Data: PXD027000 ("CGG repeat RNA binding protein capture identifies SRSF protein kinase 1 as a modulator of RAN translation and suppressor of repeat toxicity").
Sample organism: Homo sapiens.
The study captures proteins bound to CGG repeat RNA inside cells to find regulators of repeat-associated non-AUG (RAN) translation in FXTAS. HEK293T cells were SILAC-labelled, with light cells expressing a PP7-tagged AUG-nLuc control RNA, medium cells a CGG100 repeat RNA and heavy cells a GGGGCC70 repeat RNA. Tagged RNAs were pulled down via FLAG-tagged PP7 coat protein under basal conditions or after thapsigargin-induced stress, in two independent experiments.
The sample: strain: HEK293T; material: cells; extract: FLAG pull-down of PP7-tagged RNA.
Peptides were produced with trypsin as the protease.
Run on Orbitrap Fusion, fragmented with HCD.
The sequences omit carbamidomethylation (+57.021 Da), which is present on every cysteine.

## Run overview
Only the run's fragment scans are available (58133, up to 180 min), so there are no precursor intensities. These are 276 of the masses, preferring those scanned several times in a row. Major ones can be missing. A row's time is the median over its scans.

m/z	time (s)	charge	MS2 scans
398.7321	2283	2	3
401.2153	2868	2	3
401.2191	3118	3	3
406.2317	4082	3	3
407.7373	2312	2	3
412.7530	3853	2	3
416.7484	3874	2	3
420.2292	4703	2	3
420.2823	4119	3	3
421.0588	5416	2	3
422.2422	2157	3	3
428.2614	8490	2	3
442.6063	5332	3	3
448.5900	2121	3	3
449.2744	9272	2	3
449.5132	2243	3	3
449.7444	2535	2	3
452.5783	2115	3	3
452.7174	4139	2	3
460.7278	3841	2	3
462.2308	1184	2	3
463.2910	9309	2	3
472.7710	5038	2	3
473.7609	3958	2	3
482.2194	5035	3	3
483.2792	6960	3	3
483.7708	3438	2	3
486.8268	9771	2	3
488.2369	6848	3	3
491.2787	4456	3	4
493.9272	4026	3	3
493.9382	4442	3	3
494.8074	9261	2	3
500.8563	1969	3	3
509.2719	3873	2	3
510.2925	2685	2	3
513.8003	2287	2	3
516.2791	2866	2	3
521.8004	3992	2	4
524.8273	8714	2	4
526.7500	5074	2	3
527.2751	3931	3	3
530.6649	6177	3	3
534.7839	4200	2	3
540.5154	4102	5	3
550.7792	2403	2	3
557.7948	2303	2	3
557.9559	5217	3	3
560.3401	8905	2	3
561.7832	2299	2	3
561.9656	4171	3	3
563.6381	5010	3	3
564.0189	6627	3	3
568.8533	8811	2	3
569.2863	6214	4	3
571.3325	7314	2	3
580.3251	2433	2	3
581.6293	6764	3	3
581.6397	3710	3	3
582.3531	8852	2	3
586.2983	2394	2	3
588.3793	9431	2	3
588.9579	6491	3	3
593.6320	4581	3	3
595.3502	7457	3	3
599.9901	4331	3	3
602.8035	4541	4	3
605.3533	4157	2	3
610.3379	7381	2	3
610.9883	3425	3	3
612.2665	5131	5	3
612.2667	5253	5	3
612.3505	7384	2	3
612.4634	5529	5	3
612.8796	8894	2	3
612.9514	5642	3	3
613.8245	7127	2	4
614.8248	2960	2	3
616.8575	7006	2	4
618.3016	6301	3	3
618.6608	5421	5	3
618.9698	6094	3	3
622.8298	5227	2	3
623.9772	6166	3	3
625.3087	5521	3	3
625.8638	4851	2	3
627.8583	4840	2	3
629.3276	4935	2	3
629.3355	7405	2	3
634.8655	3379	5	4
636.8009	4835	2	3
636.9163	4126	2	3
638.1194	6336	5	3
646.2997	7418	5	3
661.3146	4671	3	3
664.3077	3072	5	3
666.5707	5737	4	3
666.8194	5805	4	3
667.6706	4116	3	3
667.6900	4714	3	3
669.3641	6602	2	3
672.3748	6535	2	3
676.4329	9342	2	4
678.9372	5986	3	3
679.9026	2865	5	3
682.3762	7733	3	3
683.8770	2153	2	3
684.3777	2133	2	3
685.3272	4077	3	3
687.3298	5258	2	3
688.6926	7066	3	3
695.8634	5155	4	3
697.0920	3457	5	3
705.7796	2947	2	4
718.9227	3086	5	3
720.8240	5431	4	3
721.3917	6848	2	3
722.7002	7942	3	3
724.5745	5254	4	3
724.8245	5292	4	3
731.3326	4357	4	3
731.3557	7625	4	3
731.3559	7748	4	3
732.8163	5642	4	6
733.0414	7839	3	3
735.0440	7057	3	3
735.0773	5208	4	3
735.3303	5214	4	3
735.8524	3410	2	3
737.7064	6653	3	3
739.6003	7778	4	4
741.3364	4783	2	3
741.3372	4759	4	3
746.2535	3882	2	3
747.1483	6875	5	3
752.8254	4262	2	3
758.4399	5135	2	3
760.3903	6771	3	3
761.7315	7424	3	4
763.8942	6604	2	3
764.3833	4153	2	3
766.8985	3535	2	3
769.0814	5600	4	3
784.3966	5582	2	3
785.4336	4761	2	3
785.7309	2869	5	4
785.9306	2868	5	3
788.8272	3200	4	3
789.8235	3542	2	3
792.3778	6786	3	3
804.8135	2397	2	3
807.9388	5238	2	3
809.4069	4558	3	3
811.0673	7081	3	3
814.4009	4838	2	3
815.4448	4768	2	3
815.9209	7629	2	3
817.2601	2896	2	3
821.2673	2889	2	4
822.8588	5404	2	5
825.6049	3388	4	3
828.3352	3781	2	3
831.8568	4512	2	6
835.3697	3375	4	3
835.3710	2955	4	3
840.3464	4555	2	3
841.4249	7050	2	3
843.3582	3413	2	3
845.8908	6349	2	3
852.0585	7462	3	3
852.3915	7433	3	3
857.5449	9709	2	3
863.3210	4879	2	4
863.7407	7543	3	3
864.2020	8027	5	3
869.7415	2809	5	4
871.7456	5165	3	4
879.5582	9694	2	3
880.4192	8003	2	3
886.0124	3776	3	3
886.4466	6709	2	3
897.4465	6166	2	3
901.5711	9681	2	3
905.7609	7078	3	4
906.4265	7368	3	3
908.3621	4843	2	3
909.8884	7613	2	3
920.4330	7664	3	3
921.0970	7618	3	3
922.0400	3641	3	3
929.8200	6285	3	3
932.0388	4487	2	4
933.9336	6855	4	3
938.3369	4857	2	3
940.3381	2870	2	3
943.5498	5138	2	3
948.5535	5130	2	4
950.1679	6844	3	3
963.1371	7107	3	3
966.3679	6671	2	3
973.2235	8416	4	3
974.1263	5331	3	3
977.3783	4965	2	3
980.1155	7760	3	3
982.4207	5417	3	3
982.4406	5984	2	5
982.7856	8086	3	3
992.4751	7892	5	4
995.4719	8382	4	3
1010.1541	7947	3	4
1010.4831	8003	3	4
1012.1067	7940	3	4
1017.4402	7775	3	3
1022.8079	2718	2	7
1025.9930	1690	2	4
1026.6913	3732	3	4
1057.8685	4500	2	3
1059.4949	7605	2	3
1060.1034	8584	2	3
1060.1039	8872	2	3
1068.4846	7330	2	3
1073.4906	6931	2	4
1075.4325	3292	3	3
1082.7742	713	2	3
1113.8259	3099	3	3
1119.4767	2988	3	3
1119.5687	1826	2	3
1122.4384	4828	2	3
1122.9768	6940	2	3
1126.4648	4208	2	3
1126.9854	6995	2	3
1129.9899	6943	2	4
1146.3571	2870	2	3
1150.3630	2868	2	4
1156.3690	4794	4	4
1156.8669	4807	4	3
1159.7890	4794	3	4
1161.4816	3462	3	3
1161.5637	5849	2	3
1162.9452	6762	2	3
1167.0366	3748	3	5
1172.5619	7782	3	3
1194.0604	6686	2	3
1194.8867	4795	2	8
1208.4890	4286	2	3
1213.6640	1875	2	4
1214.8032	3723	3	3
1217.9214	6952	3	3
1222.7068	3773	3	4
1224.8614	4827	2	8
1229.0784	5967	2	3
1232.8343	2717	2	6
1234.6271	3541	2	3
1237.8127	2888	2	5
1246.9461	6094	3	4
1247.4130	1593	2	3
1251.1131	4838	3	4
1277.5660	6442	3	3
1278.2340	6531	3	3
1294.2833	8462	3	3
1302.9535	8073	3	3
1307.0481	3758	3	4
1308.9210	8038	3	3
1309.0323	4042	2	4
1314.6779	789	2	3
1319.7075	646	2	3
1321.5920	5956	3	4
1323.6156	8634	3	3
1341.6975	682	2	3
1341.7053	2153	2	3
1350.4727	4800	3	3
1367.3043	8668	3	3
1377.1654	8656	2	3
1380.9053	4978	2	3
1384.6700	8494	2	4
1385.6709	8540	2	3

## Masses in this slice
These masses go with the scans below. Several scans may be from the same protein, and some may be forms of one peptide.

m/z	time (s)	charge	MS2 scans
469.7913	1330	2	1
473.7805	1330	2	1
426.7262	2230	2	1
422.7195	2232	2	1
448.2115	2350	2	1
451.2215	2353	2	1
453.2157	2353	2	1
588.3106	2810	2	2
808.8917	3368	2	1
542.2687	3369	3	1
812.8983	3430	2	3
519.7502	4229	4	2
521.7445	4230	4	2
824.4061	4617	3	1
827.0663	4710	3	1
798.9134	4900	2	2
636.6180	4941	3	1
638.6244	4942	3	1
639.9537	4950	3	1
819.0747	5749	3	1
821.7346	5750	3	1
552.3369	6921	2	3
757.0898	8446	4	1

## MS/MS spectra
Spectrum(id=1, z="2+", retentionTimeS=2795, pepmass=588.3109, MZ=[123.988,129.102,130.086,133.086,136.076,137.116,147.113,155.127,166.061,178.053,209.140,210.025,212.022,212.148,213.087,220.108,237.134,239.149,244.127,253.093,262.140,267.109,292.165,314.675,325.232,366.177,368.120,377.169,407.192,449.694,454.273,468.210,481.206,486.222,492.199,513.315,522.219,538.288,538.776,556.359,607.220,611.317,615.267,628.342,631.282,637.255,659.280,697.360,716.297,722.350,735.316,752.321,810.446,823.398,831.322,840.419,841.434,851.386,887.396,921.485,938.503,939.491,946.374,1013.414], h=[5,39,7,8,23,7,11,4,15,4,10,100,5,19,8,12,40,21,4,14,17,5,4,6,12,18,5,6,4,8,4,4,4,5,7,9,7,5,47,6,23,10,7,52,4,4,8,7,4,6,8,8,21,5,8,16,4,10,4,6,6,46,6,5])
Candidate: VHELNEEIGK(+8), 0.99
Source protein: Putative RNA-binding protein Luc7-like 2 (LUC7L2, Q9Y383) (or a close relative)
Peak identities: y1-H2O (137.116), y1 (155.127), a2 (209.140), y2 (212.148), b2 (237.134), y5++ (292.165), y3 (325.232), b3 (366.177), y4 (454.273), int(ELNE) (486.222), y9++ (538.776), y6 (697.360), b6 (722.350), y7 (810.446), a7 (823.398), b7 (851.386), y8-H2O (921.485), y8 (939.491)

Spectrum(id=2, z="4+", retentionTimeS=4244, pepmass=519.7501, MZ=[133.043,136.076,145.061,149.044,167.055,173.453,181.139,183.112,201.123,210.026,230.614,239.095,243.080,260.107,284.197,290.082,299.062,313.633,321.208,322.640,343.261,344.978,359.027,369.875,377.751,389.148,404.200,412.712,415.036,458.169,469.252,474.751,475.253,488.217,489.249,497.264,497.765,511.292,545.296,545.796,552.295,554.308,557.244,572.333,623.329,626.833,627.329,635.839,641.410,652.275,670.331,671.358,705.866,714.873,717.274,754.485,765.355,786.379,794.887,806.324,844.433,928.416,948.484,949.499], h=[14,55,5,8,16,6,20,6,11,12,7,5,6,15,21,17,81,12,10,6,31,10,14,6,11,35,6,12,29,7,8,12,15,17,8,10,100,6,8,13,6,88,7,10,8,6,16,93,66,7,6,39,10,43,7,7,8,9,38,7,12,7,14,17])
Candidate: VCEVCSAYLGLHDNDR(+6)R(+6), 0.99
Source protein: Putative RNA-binding protein Luc7-like 2 (LUC7L2, Q9Y383) (or a close relative)
Peak identities: Imm-C(cam) (133.043), Imm-Y (136.076), y1 (181.139), b2 (260.107), int(LGL) (284.197), int(CE) (290.082), y2 (343.261), y9+++ (369.875), b3 (389.148), y6-NH3++ (404.200), y6++ (412.712), y7++ (469.252), b4 (488.217), y8-NH3++ (489.249), y8++ (497.765), y9-H2O++ (545.296), y9-NH3++ (545.796), y9++ (554.308), y4 (572.333), y10-H2O++ (626.833), y10-NH3++ (627.329), y10++ (635.839), y5-NH3 (670.331), y11++ (671.358), y12-H2O++ (705.866), y12++ (714.873), b6-H2O (717.274), y13-NH3++ (786.379), y13++ (794.887), b7 (806.324), y14++ (844.433)

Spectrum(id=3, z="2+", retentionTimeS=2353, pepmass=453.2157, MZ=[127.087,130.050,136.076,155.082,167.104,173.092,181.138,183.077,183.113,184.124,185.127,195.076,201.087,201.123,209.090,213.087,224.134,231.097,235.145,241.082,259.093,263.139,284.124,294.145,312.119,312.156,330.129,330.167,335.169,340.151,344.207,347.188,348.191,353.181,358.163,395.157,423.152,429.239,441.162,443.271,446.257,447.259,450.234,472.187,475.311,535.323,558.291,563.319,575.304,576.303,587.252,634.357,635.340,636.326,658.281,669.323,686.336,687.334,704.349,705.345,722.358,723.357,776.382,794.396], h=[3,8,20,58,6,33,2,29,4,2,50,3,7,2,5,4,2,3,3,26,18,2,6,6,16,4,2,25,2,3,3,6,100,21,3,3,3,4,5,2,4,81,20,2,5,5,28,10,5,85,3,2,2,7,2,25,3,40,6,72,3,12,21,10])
Candidate: EAEEVYR(+10), 0.99
Source protein: Putative RNA-binding protein Luc7-like 2 (LUC7L2, Q9Y383)
Peak identities: Imm-Y (136.076), a2 (173.092), b2-H2O (183.077), y1 (185.127), b2 (201.087), int(EE-CO) (231.097), int(VY-CO) (235.145), int(EE-H2O) (241.082), int(EE) (259.093), int(VY) (263.139), b3-H2O (312.119), b3 (330.129), int(EEV-H2O) (340.151), y2 (348.191), int(EEV) (358.163), b4-H2O (441.162), y3 (447.259), y4-H2O (558.291), y4 (576.303), y5-H2O (687.334), y5 (705.345), y6 (776.382)

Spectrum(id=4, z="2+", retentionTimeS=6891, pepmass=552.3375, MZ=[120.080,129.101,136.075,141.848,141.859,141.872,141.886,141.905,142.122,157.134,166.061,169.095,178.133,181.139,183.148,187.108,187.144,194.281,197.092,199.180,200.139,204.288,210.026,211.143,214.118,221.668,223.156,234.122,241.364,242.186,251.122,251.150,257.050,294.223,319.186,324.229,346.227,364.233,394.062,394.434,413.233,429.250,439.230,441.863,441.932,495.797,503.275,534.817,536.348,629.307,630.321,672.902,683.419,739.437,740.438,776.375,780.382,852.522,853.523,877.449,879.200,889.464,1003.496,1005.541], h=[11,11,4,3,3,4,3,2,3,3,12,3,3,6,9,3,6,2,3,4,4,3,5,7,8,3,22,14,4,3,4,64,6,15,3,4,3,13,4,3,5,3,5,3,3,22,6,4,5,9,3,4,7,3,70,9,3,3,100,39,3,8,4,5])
Candidate: LHLGFIEIR(+6), 0.99
Source protein: Putative RNA-binding protein Luc7-like 2 (LUC7L2, Q9Y383)
Peak identities: Imm-F (120.080), y1 (181.139), a2 (223.156), b2 (251.150), y2 (294.223), b3-H2O (346.227), b3 (364.233), y8++ (495.797), y4 (536.348), y5 (683.419), y6 (740.438), y7 (853.523)

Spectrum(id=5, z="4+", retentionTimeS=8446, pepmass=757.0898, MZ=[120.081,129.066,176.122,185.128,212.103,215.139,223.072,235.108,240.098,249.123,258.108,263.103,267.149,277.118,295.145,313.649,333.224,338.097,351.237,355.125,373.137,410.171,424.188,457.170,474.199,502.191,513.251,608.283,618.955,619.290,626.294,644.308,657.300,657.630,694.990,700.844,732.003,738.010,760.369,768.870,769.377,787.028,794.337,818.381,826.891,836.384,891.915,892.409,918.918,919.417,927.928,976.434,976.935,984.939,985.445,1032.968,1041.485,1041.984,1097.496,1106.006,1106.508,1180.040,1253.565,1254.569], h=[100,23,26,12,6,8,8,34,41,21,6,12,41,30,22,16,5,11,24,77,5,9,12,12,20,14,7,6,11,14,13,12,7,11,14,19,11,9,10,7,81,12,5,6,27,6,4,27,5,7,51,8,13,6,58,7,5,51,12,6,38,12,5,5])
Candidate: EQDFFFELDAMDHLQSFIADCDR(+10)R(+10), 0.99
Source protein: Putative RNA-binding protein Luc7-like 2 (LUC7L2, Q9Y383)
Peak identities: Imm-F (120.081), y2++ (176.122), y1 (185.128), int(SF) (235.108), b2-H2O (240.098), int(FE-CO) (249.123), b2 (258.108), int(DF) (263.103), int(FF-CO) (267.149), int(FE) (277.118), int(FF) (295.145), y4++ (313.649), y2-H2O (333.224), y2 (351.237), b3-H2O (355.125), b3 (373.137), int(DFF) (410.171), int(FFE) (424.188), b4-H2O (502.191), y12+++ (513.251), y4-H2O (608.283), y15+++ (618.955), y15+++ isotope (619.290), y4 (626.294), y10++ (644.308), y16+++ (657.300), y16+++ isotope (657.630), y17+++ (694.990), y11++ (700.844), y18+++ (738.010), y12-H2O++ (760.369), y12++ (769.377), y19+++ (787.028), y6-H2O (794.337), y13-NH3++ (818.381), y13++ (826.891), y14++ (892.409), y15-H2O++ (918.918), y15-NH3++ (919.417), y15++ (927.928), y16-H2O++ (976.434), y16-NH3++ (976.935), y16++ (985.445), y17-H2O++ (1032.968), y17++ (1041.984), y18-H2O++ (1097.496), y18++ (1106.508), y19++ (1180.040), y20++ (1253.565)

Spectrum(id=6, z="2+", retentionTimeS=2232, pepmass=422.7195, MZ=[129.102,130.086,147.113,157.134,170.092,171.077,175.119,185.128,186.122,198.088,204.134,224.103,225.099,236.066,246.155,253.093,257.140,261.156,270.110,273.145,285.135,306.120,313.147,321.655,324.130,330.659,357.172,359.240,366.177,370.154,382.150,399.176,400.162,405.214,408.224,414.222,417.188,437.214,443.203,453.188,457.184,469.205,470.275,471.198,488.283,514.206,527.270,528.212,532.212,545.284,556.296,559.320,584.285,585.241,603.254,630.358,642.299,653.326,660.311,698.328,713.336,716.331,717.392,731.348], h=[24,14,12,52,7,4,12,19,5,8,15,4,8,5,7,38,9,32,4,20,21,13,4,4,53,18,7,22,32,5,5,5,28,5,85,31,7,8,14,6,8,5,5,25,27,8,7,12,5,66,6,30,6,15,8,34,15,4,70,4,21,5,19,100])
Candidate: LADHFGGK, 0.99
Source protein: Putative RNA-binding protein Luc7-like 2 (LUC7L2, Q9Y383) (or a close relative)
Peak identities: y1-H2O (129.102), y1-NH3 (130.086), y1 (147.113), a2 (157.134), b2 (185.128), y2-H2O (186.122), y2 (204.134), int(DH-CO) (225.099), int(DH) (253.093), int(HF-CO) (257.140), y3 (261.156), y5++ (273.145), int(HF) (285.135), y6-H2O++ (321.655), int(ADH) (324.130), y6++ (330.659), y7-H2O++ (357.172), y7++ (366.177), int(HFGG) (399.176), int(DHF) (400.162), y4 (408.224), b4 (437.214), int(DHFG) (457.184), int(ADHF) (471.198), y5 (545.284), b5 (584.285), y6-H2O (642.299), y6 (660.311), b7 (698.328), y7-H2O (713.336), y7 (731.348)

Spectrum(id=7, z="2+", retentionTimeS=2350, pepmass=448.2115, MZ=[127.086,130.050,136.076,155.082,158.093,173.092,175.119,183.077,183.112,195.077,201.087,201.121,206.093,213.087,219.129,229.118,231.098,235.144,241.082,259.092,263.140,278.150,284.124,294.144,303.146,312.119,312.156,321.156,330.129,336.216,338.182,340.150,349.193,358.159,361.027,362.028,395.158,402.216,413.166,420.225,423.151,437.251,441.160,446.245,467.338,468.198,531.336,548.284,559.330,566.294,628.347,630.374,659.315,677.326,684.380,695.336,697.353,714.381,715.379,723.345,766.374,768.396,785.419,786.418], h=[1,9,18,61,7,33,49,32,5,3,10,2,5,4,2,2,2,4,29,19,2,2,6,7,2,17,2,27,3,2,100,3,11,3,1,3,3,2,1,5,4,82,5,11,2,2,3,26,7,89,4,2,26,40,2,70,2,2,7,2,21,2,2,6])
Against scan 3, this peptide measures about 10.01 Da lighter. Shared peaks include scan 3's b2 and b3. Shifted by that mass: scan 3's y1 to 175.119, y2 to 338.182, y3 to 437.251, y4 to 566.294, y5 to 695.336.
Candidate: EAEEVYR, 0.99
Source protein: Putative RNA-binding protein Luc7-like 2 (LUC7L2, Q9Y383)
Peak identities: Imm-Y (136.076), y1-NH3 (158.093), a2 (173.092), y1 (175.119), b2-H2O (183.077), b2 (201.087), int(EV) (229.118), int(EE-CO) (231.098), int(VY-CO) (235.144), int(EE-H2O) (241.082), int(EE) (259.092), int(VY) (263.140), b3-H2O (312.119), y2-NH3 (321.156), b3 (330.129), y2 (338.182), int(EEV-H2O) (340.150), int(EEV) (358.159), y3-NH3 (420.225), y3 (437.251), b4-H2O (441.160), y4-H2O (548.284), y4 (566.294), y5-H2O (677.326), y5 (695.336), y6 (766.374)

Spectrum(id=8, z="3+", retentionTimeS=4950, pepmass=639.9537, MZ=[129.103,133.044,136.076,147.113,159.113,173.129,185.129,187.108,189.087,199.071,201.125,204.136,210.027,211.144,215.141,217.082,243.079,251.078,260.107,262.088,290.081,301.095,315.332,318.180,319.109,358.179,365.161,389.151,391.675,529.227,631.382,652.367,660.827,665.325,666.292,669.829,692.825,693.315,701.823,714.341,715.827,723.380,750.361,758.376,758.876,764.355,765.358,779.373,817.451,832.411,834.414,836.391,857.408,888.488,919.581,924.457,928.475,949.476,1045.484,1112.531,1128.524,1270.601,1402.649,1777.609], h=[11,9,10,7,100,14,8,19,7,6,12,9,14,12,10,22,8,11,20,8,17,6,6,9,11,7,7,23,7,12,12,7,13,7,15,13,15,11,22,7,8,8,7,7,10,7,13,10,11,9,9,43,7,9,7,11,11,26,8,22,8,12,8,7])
Compared with scan 2, the neutral mass is about 158.13 Da lighter. The peaks in common include scan 2's b2 and b3. Moved by the same mass, divided by the ion's charge: that scan's y2 to 185.129 (y1 here), y13++ to 715.827 (y12++ here), y14++ to 765.358 (y13++ here).
Candidate: VCEVCSAYLGLHDNDR(+10), 0.99
Source protein: Putative RNA-binding protein Luc7-like 2 (LUC7L2, Q9Y383) (or a close relative)
Peak identities: Imm-C(cam) (133.044), Imm-Y (136.076), y1 (185.129), b2 (260.107), int(CSA-H2O) (301.095), int(CSA) (319.109), b3 (389.151), y4 (529.227), y5 (666.292), y12++ (715.827), y13++ (765.358), y6 (779.373), y7 (836.391), y8 (949.476), y9 (1112.531), y11 (1270.601)

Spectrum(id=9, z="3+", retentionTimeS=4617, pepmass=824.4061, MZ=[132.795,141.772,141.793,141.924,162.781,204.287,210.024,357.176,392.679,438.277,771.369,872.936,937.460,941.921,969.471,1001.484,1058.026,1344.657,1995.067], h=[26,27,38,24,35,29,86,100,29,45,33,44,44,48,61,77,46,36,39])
Candidate: VEQLGAEGNVEESQK(+4)VM(ox)DEVEK(+4), 0.60 / another sequence or form, 0.40
Source protein: Putative RNA-binding protein Luc7-like 2 (LUC7L2, Q9Y383), if the peptide is right
Peak identities: b3 (357.176), y15++ (872.936), y16++ (937.460), y18++ (1001.484), y19++ (1058.026)

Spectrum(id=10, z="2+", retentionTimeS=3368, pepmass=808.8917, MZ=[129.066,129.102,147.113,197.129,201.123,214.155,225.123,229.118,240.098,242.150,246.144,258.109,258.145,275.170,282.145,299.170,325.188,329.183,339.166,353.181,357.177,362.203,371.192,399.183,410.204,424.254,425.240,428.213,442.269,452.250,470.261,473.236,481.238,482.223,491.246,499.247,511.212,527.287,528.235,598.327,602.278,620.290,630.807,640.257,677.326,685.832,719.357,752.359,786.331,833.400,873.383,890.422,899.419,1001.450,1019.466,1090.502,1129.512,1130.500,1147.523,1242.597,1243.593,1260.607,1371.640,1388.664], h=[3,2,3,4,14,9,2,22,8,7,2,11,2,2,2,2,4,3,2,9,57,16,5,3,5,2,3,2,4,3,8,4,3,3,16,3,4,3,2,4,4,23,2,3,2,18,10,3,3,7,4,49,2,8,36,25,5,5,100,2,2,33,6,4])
Candidate: VEQLGAEGNVEESQK, 0.99
Source protein: Putative RNA-binding protein Luc7-like 2 (LUC7L2, Q9Y383)
Peak identities: int(GA) (129.066), y1-H2O (129.102), y1 (147.113), a2 (201.123), int(QL-CO) (214.155), b2 (229.118), int(EQ-H2O) (240.098), int(QL) (242.150), int(EQ) (258.109), y2-NH3 (258.145), y2 (275.170), int(QLG) (299.170), a3 (329.183), b3-H2O (339.166), int(EQL-H2O) (353.181), b3 (357.177), y3 (362.203), int(EQL) (371.192), int(EQLG) (428.213), a4 (442.269), b4-H2O (452.250), b4 (470.261), y4-H2O (473.236), y4 (491.246), b5 (527.287), y5-H2O (602.278), y5 (620.290), y12++ (630.807), y13-H2O++ (685.832), y6 (719.357), y7 (833.400), y8 (890.422), y9-H2O (1001.450), y9 (1019.466), y10 (1090.502), y11-H2O (1129.512), y11-NH3 (1130.500), y11 (1147.523), y12-H2O (1242.597), y12-H2O isotope (1243.593), y12 (1260.607), y13-NH3 (1371.640), y13 (1388.664)

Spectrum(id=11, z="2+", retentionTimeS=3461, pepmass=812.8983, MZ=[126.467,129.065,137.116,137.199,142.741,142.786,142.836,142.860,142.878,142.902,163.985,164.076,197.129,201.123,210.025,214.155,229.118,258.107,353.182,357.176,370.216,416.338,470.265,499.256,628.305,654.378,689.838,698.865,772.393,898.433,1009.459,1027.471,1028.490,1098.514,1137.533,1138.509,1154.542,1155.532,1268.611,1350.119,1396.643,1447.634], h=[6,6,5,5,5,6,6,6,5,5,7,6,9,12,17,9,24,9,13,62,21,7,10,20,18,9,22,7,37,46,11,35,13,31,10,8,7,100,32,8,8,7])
Compared with scan 10, the neutral mass is about 8.01 Da heavier. The peaks in common include scan 10's b2, b3 and b4. Shifted by that mass: scan 10's y3 to 370.216, y4 to 499.256, y5 to 628.305, y9 to 1027.471, y10 to 1098.514.
Candidate: VEQLGAEGNVEESQK(+8), 0.99
Source protein: Putative RNA-binding protein Luc7-like 2 (LUC7L2, Q9Y383)
Peak identities: int(GA) (129.065), y1-H2O (137.116), a2 (201.123), b2 (229.118), int(EQ) (258.107), b3 (357.176), y3 (370.216), b4 (470.265), y4 (499.256), y5 (628.305), y13-H2O++ (689.838), b9 (898.433), y9-H2O (1009.459), y9 (1027.471), y10 (1098.514), y11-H2O (1137.533), y11-NH3 (1138.509), y11 (1155.532), y12 (1268.611)

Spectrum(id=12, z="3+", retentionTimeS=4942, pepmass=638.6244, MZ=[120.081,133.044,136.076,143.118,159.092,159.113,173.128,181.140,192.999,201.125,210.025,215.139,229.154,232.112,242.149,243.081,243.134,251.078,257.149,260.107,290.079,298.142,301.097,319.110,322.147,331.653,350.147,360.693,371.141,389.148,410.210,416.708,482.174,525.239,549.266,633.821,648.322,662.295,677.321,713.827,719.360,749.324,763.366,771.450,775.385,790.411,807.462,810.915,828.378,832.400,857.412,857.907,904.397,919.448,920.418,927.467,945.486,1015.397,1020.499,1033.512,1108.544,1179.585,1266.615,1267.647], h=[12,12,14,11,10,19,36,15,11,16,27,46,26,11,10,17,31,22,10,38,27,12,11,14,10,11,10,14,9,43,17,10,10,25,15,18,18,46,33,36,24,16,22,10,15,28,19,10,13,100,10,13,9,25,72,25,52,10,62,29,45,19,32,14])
Against scan 2, the neutral mass is about 162.12 Da lighter. Shared peaks include scan 2's b2, b3 and y1. Moved by the same mass, divided by the ion's charge: scan 2's y4 to 410.210 (y3 here), y6++ to 331.653 (y5++ here), y8++ to 416.708 (y7++ here), y12++ to 633.821 (y11++ here), y13++ to 713.827 (y12++ here).
Candidate: VCEVCSAYLGLHDNDR(+6), 0.99
Source protein: Putative RNA-binding protein Luc7-like 2 (LUC7L2, Q9Y383) (or a close relative)
Peak identities: Imm-C(cam) (133.044), Imm-Y (136.076), y1 (181.140), a2 (232.112), b2 (260.107), int(CE) (290.079), int(CSA-H2O) (301.097), int(CSA) (319.110), y5++ (331.653), b3-H2O (371.141), b3 (389.148), y3 (410.210), y7++ (416.708), int(CSAY) (482.174), y4 (525.239), y11++ (633.821), y5 (662.295), y12++ (713.827), y13++ (763.366), y6 (775.385), y7 (832.400), y8-H2O (927.467), y8 (945.486), y9 (1108.544), y10 (1179.585), y11 (1266.615)

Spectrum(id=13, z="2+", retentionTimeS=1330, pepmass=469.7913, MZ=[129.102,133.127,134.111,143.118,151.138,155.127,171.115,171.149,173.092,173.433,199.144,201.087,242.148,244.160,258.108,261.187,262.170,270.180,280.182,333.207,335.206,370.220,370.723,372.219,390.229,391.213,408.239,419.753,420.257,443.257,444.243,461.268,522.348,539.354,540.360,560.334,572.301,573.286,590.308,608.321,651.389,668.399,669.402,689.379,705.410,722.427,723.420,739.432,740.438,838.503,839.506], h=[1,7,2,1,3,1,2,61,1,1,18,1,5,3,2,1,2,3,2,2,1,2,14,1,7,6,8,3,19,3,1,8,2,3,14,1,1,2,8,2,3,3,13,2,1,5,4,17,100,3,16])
Candidate: VVAEK(+4)QEK(+4), 0.99
Source protein: Putative RNA-binding protein Luc7-like 2 (LUC7L2, Q9Y383)
Peak identities: y1-H2O (133.127), y1-NH3 (134.111), y1 (151.138), a2 (171.149), int(AE-CO) (173.092), b2 (199.144), int(AE) (201.087), int(QE) (258.108), int(K(+4)Q) (261.187), y2-H2O (262.170), b3 (270.180), y2 (280.182), int(AEK(+4)) (333.207), y5++ (335.206), y6++ (370.723), y3-H2O (390.229), y3-NH3 (391.213), y3 (408.239), y7++ (420.257), int(AEK(+4)Q) (461.268), y4-H2O (522.348), y4 (540.360), y5-H2O (651.389), y5 (669.402), y6-H2O (722.427), y6 (740.438), y7 (839.506)

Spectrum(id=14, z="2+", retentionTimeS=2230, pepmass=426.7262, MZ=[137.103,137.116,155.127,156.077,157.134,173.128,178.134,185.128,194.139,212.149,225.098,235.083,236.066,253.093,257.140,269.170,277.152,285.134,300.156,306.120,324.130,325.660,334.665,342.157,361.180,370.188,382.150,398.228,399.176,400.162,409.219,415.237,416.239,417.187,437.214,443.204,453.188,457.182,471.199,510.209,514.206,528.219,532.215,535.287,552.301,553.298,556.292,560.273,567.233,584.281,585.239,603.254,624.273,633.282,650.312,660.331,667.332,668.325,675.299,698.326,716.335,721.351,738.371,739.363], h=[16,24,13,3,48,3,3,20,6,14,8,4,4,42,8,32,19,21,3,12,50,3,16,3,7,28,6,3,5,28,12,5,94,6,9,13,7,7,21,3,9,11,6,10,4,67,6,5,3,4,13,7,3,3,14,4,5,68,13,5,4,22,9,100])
Relative to scan 6, the neutral mass is about 8.01 Da heavier. Shared peaks include that scan's b2, b4, b5 and b7. Shifted by that mass: that scan's y1 to 155.127, y2 to 212.149, y3 to 269.170, y4 to 416.239, y5 to 553.298.
Candidate: LADHFGGK(+8), 0.99
Source protein: Putative RNA-binding protein Luc7-like 2 (LUC7L2, Q9Y383) (or a close relative)
Peak identities: y1-H2O (137.116), y1 (155.127), a2 (157.134), b2 (185.128), y2-H2O (194.139), y2 (212.149), int(DH-CO) (225.098), int(DH) (253.093), int(HF-CO) (257.140), y3 (269.170), y5++ (277.152), int(HF) (285.134), b3 (300.156), int(ADH) (324.130), y6-H2O++ (325.660), y6++ (334.665), int(HFG) (342.157), y7-H2O++ (361.180), y7++ (370.188), y4-H2O (398.228), int(HFGG) (399.176), int(DHF) (400.162), a4 (409.219), y4 (416.239), b4 (437.214), int(DHFG) (457.182), int(ADHF) (471.199), y5 (553.298), a5 (556.292), b5 (584.281), y6-H2O (650.312), y6 (668.325), b7 (698.326), y7-H2O (721.351), y7 (739.363)

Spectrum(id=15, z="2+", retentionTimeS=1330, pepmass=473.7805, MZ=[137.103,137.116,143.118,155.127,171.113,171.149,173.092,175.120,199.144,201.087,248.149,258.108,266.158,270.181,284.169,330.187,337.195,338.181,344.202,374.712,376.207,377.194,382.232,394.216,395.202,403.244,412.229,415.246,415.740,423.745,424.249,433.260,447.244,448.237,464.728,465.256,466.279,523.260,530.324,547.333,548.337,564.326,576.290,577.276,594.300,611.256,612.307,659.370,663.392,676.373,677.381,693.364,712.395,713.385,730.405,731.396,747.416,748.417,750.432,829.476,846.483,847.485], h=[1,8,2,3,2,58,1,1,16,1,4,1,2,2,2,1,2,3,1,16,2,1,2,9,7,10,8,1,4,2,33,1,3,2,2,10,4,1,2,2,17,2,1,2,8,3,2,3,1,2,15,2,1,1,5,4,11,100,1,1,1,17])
Against scan 13, this peptide measures about 7.98 Da heavier. Recurring here: scan 13's b2 and b3. Shifted by that mass, divided by the ion's charge: scan 13's y4 to 548.337, y5 to 677.381, y6 to 748.417, y6++ to 374.712, y7 to 847.485.
Candidate: VVAEK(+8)QEK(+8), 0.99
Source protein: Putative RNA-binding protein Luc7-like 2 (LUC7L2, Q9Y383)
Peak identities: y1-H2O (137.116), int(VA-CO) (143.118), y1 (155.127), int(VA) (171.113), a2 (171.149), int(AE-CO) (173.092), b2 (199.144), int(AE) (201.087), int(QE) (258.108), y2-H2O (266.158), b3 (270.181), y2 (284.169), y5-H2O++ (330.187), int(AEK(+8)) (337.195), y6++ (374.712), y3-H2O (394.216), y3-NH3 (395.202), y3 (412.229), y7-H2O++ (415.246), y7++ (424.249), int(AEK(+8)Q) (465.256), int(EK(+8)QE) (523.260), y4-H2O (530.324), y4 (548.337), y5-H2O (659.370), b6 (663.392), y5 (677.381), y6-H2O (730.405), y6-NH3 (731.396), y6 (748.417), y7-H2O (829.476), y7 (847.485)

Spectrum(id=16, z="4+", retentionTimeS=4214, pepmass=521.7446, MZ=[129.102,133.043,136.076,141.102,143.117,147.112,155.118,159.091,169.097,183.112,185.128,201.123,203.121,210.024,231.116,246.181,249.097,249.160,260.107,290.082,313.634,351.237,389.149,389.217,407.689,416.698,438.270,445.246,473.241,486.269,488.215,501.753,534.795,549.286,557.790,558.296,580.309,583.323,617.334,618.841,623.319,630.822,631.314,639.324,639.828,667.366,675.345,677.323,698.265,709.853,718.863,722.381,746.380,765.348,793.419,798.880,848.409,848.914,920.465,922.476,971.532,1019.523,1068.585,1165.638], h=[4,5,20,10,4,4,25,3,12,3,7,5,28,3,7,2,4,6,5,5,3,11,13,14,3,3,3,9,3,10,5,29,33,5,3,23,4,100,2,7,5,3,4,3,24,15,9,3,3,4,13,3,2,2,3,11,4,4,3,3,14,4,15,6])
Against scan 8, this peptide measures about 166.11 Da heavier. Recurring here: that scan's b2, b3 and y1. Moved by the same mass, divided by the ion's charge: scan 8's y12++ to 798.880 (y13++ here), y13++ to 848.409 (y14++ here).
Candidate: VCEVCSAYLGLHDNDR(+10)R(+10), 0.99
Source protein: Putative RNA-binding protein Luc7-like 2 (LUC7L2, Q9Y383) (or a close relative)
Peak identities: Imm-C(cam) (133.043), Imm-Y (136.076), y1 (185.128), b2 (260.107), y2 (351.237), b3 (389.149), y6-H2O++ (407.689), y6++ (416.698), y7++ (473.241), b4 (488.215), y8++ (501.753), y9-H2O++ (549.286), y9++ (558.296), y4 (580.309), y10-H2O++ (630.822), y10-NH3++ (631.314), y10++ (639.828), y11++ (675.345), y5-H2O (677.323), y12-H2O++ (709.853), y12++ (718.863), y13++ (798.880), y14++ (848.409), y14++ isotope (848.914)

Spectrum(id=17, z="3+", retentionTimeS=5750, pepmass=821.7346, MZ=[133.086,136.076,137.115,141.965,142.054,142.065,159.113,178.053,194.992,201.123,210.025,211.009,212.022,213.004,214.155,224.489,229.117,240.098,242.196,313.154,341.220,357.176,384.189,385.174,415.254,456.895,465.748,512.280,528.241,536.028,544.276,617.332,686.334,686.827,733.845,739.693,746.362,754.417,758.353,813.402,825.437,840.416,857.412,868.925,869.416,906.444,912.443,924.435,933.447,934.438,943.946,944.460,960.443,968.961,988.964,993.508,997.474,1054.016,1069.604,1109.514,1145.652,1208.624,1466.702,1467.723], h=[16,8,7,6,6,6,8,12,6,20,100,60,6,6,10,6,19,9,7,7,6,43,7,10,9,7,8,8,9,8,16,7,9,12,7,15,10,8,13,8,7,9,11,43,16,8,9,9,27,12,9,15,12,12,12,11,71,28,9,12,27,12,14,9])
Relative to scan 11, the neutral mass is about 838.40 Da heavier. Shared peaks include that scan's b2 and b3. Shifted by that mass: scan 11's y3 to 1208.624 (y10 here), y5 to 1466.702 (y12 here).
Candidate: VEQLGAEGNVEESQK(+8)VMDEVEK(+8), 0.99
Source protein: Putative RNA-binding protein Luc7-like 2 (LUC7L2, Q9Y383)
Peak identities: y1-H2O (137.115), a2 (201.123), b2 (229.117), b3 (357.176), y4 (512.280), y12++ (733.845), y6 (758.353), y14++ (840.416), y7 (857.412), y15++ (868.925), y16-H2O++ (924.435), y16++ (933.447), y17-NH3++ (960.443), y17++ (968.961), y18-NH3++ (988.964), y8 (993.508), y18++ (997.474), y19++ (1054.016), b11-NH3 (1109.514), y10 (1208.624), y12 (1466.702)

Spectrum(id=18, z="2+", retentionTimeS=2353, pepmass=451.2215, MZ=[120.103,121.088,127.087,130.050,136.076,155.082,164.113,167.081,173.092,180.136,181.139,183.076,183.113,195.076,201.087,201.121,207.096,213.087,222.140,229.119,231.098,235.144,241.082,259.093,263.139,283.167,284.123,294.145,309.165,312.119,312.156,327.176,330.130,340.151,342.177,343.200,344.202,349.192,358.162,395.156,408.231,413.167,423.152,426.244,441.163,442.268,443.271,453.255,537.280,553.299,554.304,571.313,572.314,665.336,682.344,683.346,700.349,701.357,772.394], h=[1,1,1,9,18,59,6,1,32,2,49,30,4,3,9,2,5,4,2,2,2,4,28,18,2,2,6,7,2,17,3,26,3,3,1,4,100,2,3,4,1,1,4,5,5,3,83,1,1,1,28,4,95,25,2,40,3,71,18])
Relative to scan 7, the neutral mass is about 6.02 Da heavier. Shared peaks include scan 7's b2 and b3. Moved by the same mass: scan 7's y1 to 181.139, y2 to 344.202, y3 to 443.271, y4 to 572.314, y5 to 701.357.
Candidate: EAEEVYR(+6), 0.99
Source protein: Putative RNA-binding protein Luc7-like 2 (LUC7L2, Q9Y383)
Peak identities: Imm-Y (136.076), y1-NH3 (164.113), a2 (173.092), y1 (181.139), b2-H2O (183.076), b2 (201.087), int(EV) (229.119), int(EE-CO) (231.098), int(VY-CO) (235.144), int(EE-H2O) (241.082), int(EE) (259.093), int(VY) (263.139), b3-H2O (312.119), y2-NH3 (327.176), b3 (330.130), int(EEV-H2O) (340.151), y5-H2O++ (342.177), y2 (344.202), int(EEV) (358.162), y3-NH3 (426.244), b4-H2O (441.163), y3 (443.271), y4-H2O (554.304), y4 (572.314), y5-H2O (683.346), y5 (701.357), y6 (772.394)

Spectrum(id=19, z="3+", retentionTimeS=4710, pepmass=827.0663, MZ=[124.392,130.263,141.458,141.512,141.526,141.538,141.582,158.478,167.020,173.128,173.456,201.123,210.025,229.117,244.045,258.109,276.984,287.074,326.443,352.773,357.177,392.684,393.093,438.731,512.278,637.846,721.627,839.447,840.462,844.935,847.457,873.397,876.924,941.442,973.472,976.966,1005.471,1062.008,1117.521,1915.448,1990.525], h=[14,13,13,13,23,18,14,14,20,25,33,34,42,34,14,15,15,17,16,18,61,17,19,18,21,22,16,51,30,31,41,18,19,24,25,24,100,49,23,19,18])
Against scan 17, the neutral mass is about 16.00 Da heavier. Recurring here: that scan's b2, b3 and y4. Shifted by that mass, divided by the ion's charge: scan 17's y7 to 873.397, y15++ to 876.924, y16++ to 941.442, y17++ to 976.966, y18++ to 1005.471.
Candidate: VEQLGAEGNVEESQK(+8)VM(ox)DEVEK(+8), 0.90
Source protein: Putative RNA-binding protein Luc7-like 2 (LUC7L2, Q9Y383)
Peak identities: a2 (201.123), b2 (229.117), int(GAE) (258.109), b3 (357.177), y4 (512.278), y7 (873.397), y15++ (876.924), y16++ (941.442), y18-CH4SO++ (973.472), y17++ (976.966), y18++ (1005.471), y19++ (1062.008), y20-NH3++ (1117.521)

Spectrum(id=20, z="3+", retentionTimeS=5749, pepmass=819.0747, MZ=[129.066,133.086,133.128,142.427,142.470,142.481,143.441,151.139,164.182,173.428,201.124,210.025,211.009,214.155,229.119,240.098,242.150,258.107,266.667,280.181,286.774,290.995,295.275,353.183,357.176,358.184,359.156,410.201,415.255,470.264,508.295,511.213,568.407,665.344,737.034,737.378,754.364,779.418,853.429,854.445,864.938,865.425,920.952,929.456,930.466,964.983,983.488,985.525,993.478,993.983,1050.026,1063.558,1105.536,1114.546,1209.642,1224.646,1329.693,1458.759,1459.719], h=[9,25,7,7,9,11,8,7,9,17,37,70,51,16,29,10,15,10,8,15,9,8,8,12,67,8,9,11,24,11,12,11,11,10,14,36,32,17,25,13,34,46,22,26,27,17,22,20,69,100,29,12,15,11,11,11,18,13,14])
Against scan 17, the neutral mass is about 7.98 Da lighter. Recurring here: that scan's b2 and b3. Moved by the same mass, divided by the ion's charge: scan 17's y15++ to 864.938, y16++ to 929.456, y17++ to 964.983, y18++ to 993.478, y19++ to 1050.026.
Candidate: VEQLGAEGNVEESQK(+4)VMDEVEK(+4), 0.99
Source protein: Putative RNA-binding protein Luc7-like 2 (LUC7L2, Q9Y383)
Peak identities: y1-H2O (133.128), y1 (151.139), a2 (201.124), b2 (229.119), int(LGA) (242.150), y2 (280.181), b3 (357.176), b4 (470.264), y4 (508.295), y11++ (665.344), y6 (754.364), y7 (853.429), y15++ (864.938), y16-NH3++ (920.952), y16++ (929.456), y17++ (964.983), y18++ (993.478), y18++ isotope (993.983), y19++ (1050.026), y20-NH3++ (1105.536), y11 (1329.693)

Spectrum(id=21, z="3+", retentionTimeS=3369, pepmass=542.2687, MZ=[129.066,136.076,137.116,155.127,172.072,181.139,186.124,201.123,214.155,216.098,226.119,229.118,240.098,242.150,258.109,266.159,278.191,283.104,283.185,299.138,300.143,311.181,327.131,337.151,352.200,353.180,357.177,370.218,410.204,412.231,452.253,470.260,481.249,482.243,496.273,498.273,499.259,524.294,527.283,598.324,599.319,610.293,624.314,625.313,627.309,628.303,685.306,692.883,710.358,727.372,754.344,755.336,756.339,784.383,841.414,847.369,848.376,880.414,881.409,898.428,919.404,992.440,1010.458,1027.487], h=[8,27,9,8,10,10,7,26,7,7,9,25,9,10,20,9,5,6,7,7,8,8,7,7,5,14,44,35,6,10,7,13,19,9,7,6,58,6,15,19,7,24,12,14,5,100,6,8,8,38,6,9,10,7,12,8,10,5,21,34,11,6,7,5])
The same neutral mass as scan 11, at another charge, but 2 min earlier. Recurring here: scan 11's b2, b3, b4, b9, y3, y4, y5 and y9.
Candidate: VEQLGAEGNVEESQK(+8), 0.99
Source protein: Putative RNA-binding protein Luc7-like 2 (LUC7L2, Q9Y383)
Peak identities: int(GA) (129.066), y1-H2O (137.116), y1 (155.127), int(GN) (172.072), a2 (201.123), int(QL-CO) (214.155), int(SQ) (216.098), b2 (229.118), int(EQ-H2O) (240.098), int(QL) (242.150), int(EQ) (258.109), y2-NH3 (266.159), y2 (283.185), b3 (357.177), y3 (370.218), b4-H2O (452.253), b4 (470.260), y4-H2O (481.249), y4 (499.259), b5 (527.283), b6 (598.324), y5-H2O (610.293), y5 (628.303), b8 (784.383), y7 (841.414), b9-H2O (880.414), b9-NH3 (881.409), b9 (898.428), y9-NH3 (1010.458), y9 (1027.487)

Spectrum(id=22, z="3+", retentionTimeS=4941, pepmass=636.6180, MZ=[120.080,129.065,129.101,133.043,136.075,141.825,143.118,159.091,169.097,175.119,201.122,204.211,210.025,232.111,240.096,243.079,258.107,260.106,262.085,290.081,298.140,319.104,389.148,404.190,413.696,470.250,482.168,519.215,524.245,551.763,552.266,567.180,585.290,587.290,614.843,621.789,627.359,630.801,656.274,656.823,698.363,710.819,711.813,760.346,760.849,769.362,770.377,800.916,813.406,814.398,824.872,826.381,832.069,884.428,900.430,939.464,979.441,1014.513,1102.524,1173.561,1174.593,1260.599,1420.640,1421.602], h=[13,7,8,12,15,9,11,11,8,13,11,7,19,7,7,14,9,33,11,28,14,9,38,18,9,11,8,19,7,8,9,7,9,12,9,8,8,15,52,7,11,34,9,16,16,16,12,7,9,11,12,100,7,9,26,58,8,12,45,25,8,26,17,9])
Against scan 12, the neutral mass is about 6.02 Da lighter. Recurring here: that scan's b2 and b3. Shifted by that mass: that scan's y1 to 175.119, y3 to 404.190, y4 to 519.215, y5 to 656.274, y6 to 769.362.
Candidate: VCEVCSAYLGLHDNDR, 0.99
Source protein: Putative RNA-binding protein Luc7-like 2 (LUC7L2, Q9Y383) (or a close relative)
Peak identities: Imm-C(cam) (133.043), Imm-Y (136.075), y1 (175.119), a2 (232.111), b2 (260.106), int(CE-CO) (262.085), int(CE) (290.081), int(CSA) (319.104), b3 (389.148), y3 (404.190), y7++ (413.696), int(CSAY) (482.168), y4 (519.215), y9++ (551.763), y9++ isotope (552.266), y10++ (587.290), y11-H2O++ (621.789), y11++ (630.801), y5 (656.274), y12++ (710.819), y13++ (760.346), y13++ isotope (760.849), y6 (769.362), y14++ (824.872), y7 (826.381), y8 (939.464), y9 (1102.524), y10 (1173.561), y11 (1260.599), y12 (1420.640)

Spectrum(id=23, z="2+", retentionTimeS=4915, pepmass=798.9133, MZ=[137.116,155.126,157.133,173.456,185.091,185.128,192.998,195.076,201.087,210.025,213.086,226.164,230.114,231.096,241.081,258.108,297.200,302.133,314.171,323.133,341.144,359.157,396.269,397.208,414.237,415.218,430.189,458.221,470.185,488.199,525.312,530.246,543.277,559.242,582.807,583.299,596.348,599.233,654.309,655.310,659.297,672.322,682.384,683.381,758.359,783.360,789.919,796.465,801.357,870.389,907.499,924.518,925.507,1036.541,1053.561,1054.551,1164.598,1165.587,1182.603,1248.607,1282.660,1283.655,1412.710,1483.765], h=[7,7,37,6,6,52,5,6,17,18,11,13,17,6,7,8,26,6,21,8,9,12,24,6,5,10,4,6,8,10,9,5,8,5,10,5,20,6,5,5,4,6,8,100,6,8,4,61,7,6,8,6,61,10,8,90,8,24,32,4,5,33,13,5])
Candidate: LAETQEEISAEVAAK(+8), 0.99
Source protein: Putative RNA-binding protein Luc7-like 2 (LUC7L2, Q9Y383)
Peak identities: y1-H2O (137.116), y1 (155.126), a2 (157.133), b2 (185.128), int(AE) (201.087), int(ET-H2O) (213.086), y2 (226.164), int(TQ) (230.114), int(ET) (231.096), int(QE) (258.108), y3 (297.200), int(AET) (302.133), b3 (314.171), int(ETQ-H2O) (341.144), int(ETQ) (359.157), y4 (396.269), b4-H2O (397.208), b4 (415.218), int(ETQE) (488.199), y5 (525.312), b5 (543.277), y11-H2O++ (582.807), y11-NH3++ (583.299), y6 (596.348), b6-H2O (654.309), b6 (672.322), y7 (683.381), y8 (796.465), b7 (801.357), y9-H2O (907.499), y9 (925.507), y10-H2O (1036.541), y10 (1054.551), y11-H2O (1164.598), y11-NH3 (1165.587), y11 (1182.603), y12 (1283.655), y13 (1412.710)

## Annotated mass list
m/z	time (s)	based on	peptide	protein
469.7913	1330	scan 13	VVAEK(+4)QEK(+4)	LUC7L2
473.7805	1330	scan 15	VVAEK(+8)QEK(+8)	LUC7L2
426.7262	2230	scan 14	LADHFGGK(+8)	LUC7L2 (or a close relative)
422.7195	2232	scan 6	LADHFGGK	LUC7L2 (or a close relative)
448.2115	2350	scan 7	EAEEVYR	LUC7L2
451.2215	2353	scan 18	EAEEVYR(+6)	LUC7L2
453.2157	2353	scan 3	EAEEVYR(+10)	LUC7L2
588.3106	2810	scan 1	VHELNEEIGK(+8)	LUC7L2 (or a close relative)
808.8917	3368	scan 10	VEQLGAEGNVEESQK	LUC7L2
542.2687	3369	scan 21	VEQLGAEGNVEESQK(+8)	LUC7L2
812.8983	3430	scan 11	VEQLGAEGNVEESQK(+8)	LUC7L2
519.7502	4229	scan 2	VCEVCSAYLGLHDNDR(+6)R(+6)	LUC7L2 (or a close relative)
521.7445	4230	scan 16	VCEVCSAYLGLHDNDR(+10)R(+10)	LUC7L2 (or a close relative)
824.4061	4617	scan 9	VEQLGAEGNVEESQK(+4)VM(ox)DEVEK(+4) (uncertain)	LUC7L2, if the peptide is right
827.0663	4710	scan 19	VEQLGAEGNVEESQK(+8)VM(ox)DEVEK(+8)	LUC7L2
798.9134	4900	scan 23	LAETQEEISAEVAAK(+8)	LUC7L2
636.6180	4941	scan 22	VCEVCSAYLGLHDNDR	LUC7L2 (or a close relative)
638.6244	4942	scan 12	VCEVCSAYLGLHDNDR(+6)	LUC7L2 (or a close relative)
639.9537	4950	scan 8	VCEVCSAYLGLHDNDR(+10)	LUC7L2 (or a close relative)
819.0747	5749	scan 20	VEQLGAEGNVEESQK(+4)VMDEVEK(+4)	LUC7L2
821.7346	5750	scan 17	VEQLGAEGNVEESQK(+8)VMDEVEK(+8)	LUC7L2
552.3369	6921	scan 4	LHLGFIEIR(+6)	LUC7L2
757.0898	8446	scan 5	EQDFFFELDAMDHLQSFIADCDR(+10)R(+10)	LUC7L2

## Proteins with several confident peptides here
- Scans 1, 2, 3, 4, 5, 6, 7, 8, 10, 11, 12, 13, 14, 15, 16, 17, 18, 19, 20, 21, 22 and 23: 11 peptides of Putative RNA-binding protein Luc7-like 2 (LUC7L2, Q9Y383). These scans cover residues 77-100, 108-122, 126-135, 140-161, 168-174, 189-222 and 231-238 of its 392 residues. 4 of the peptides could also come from a close relative. Scan 9 may belong here too.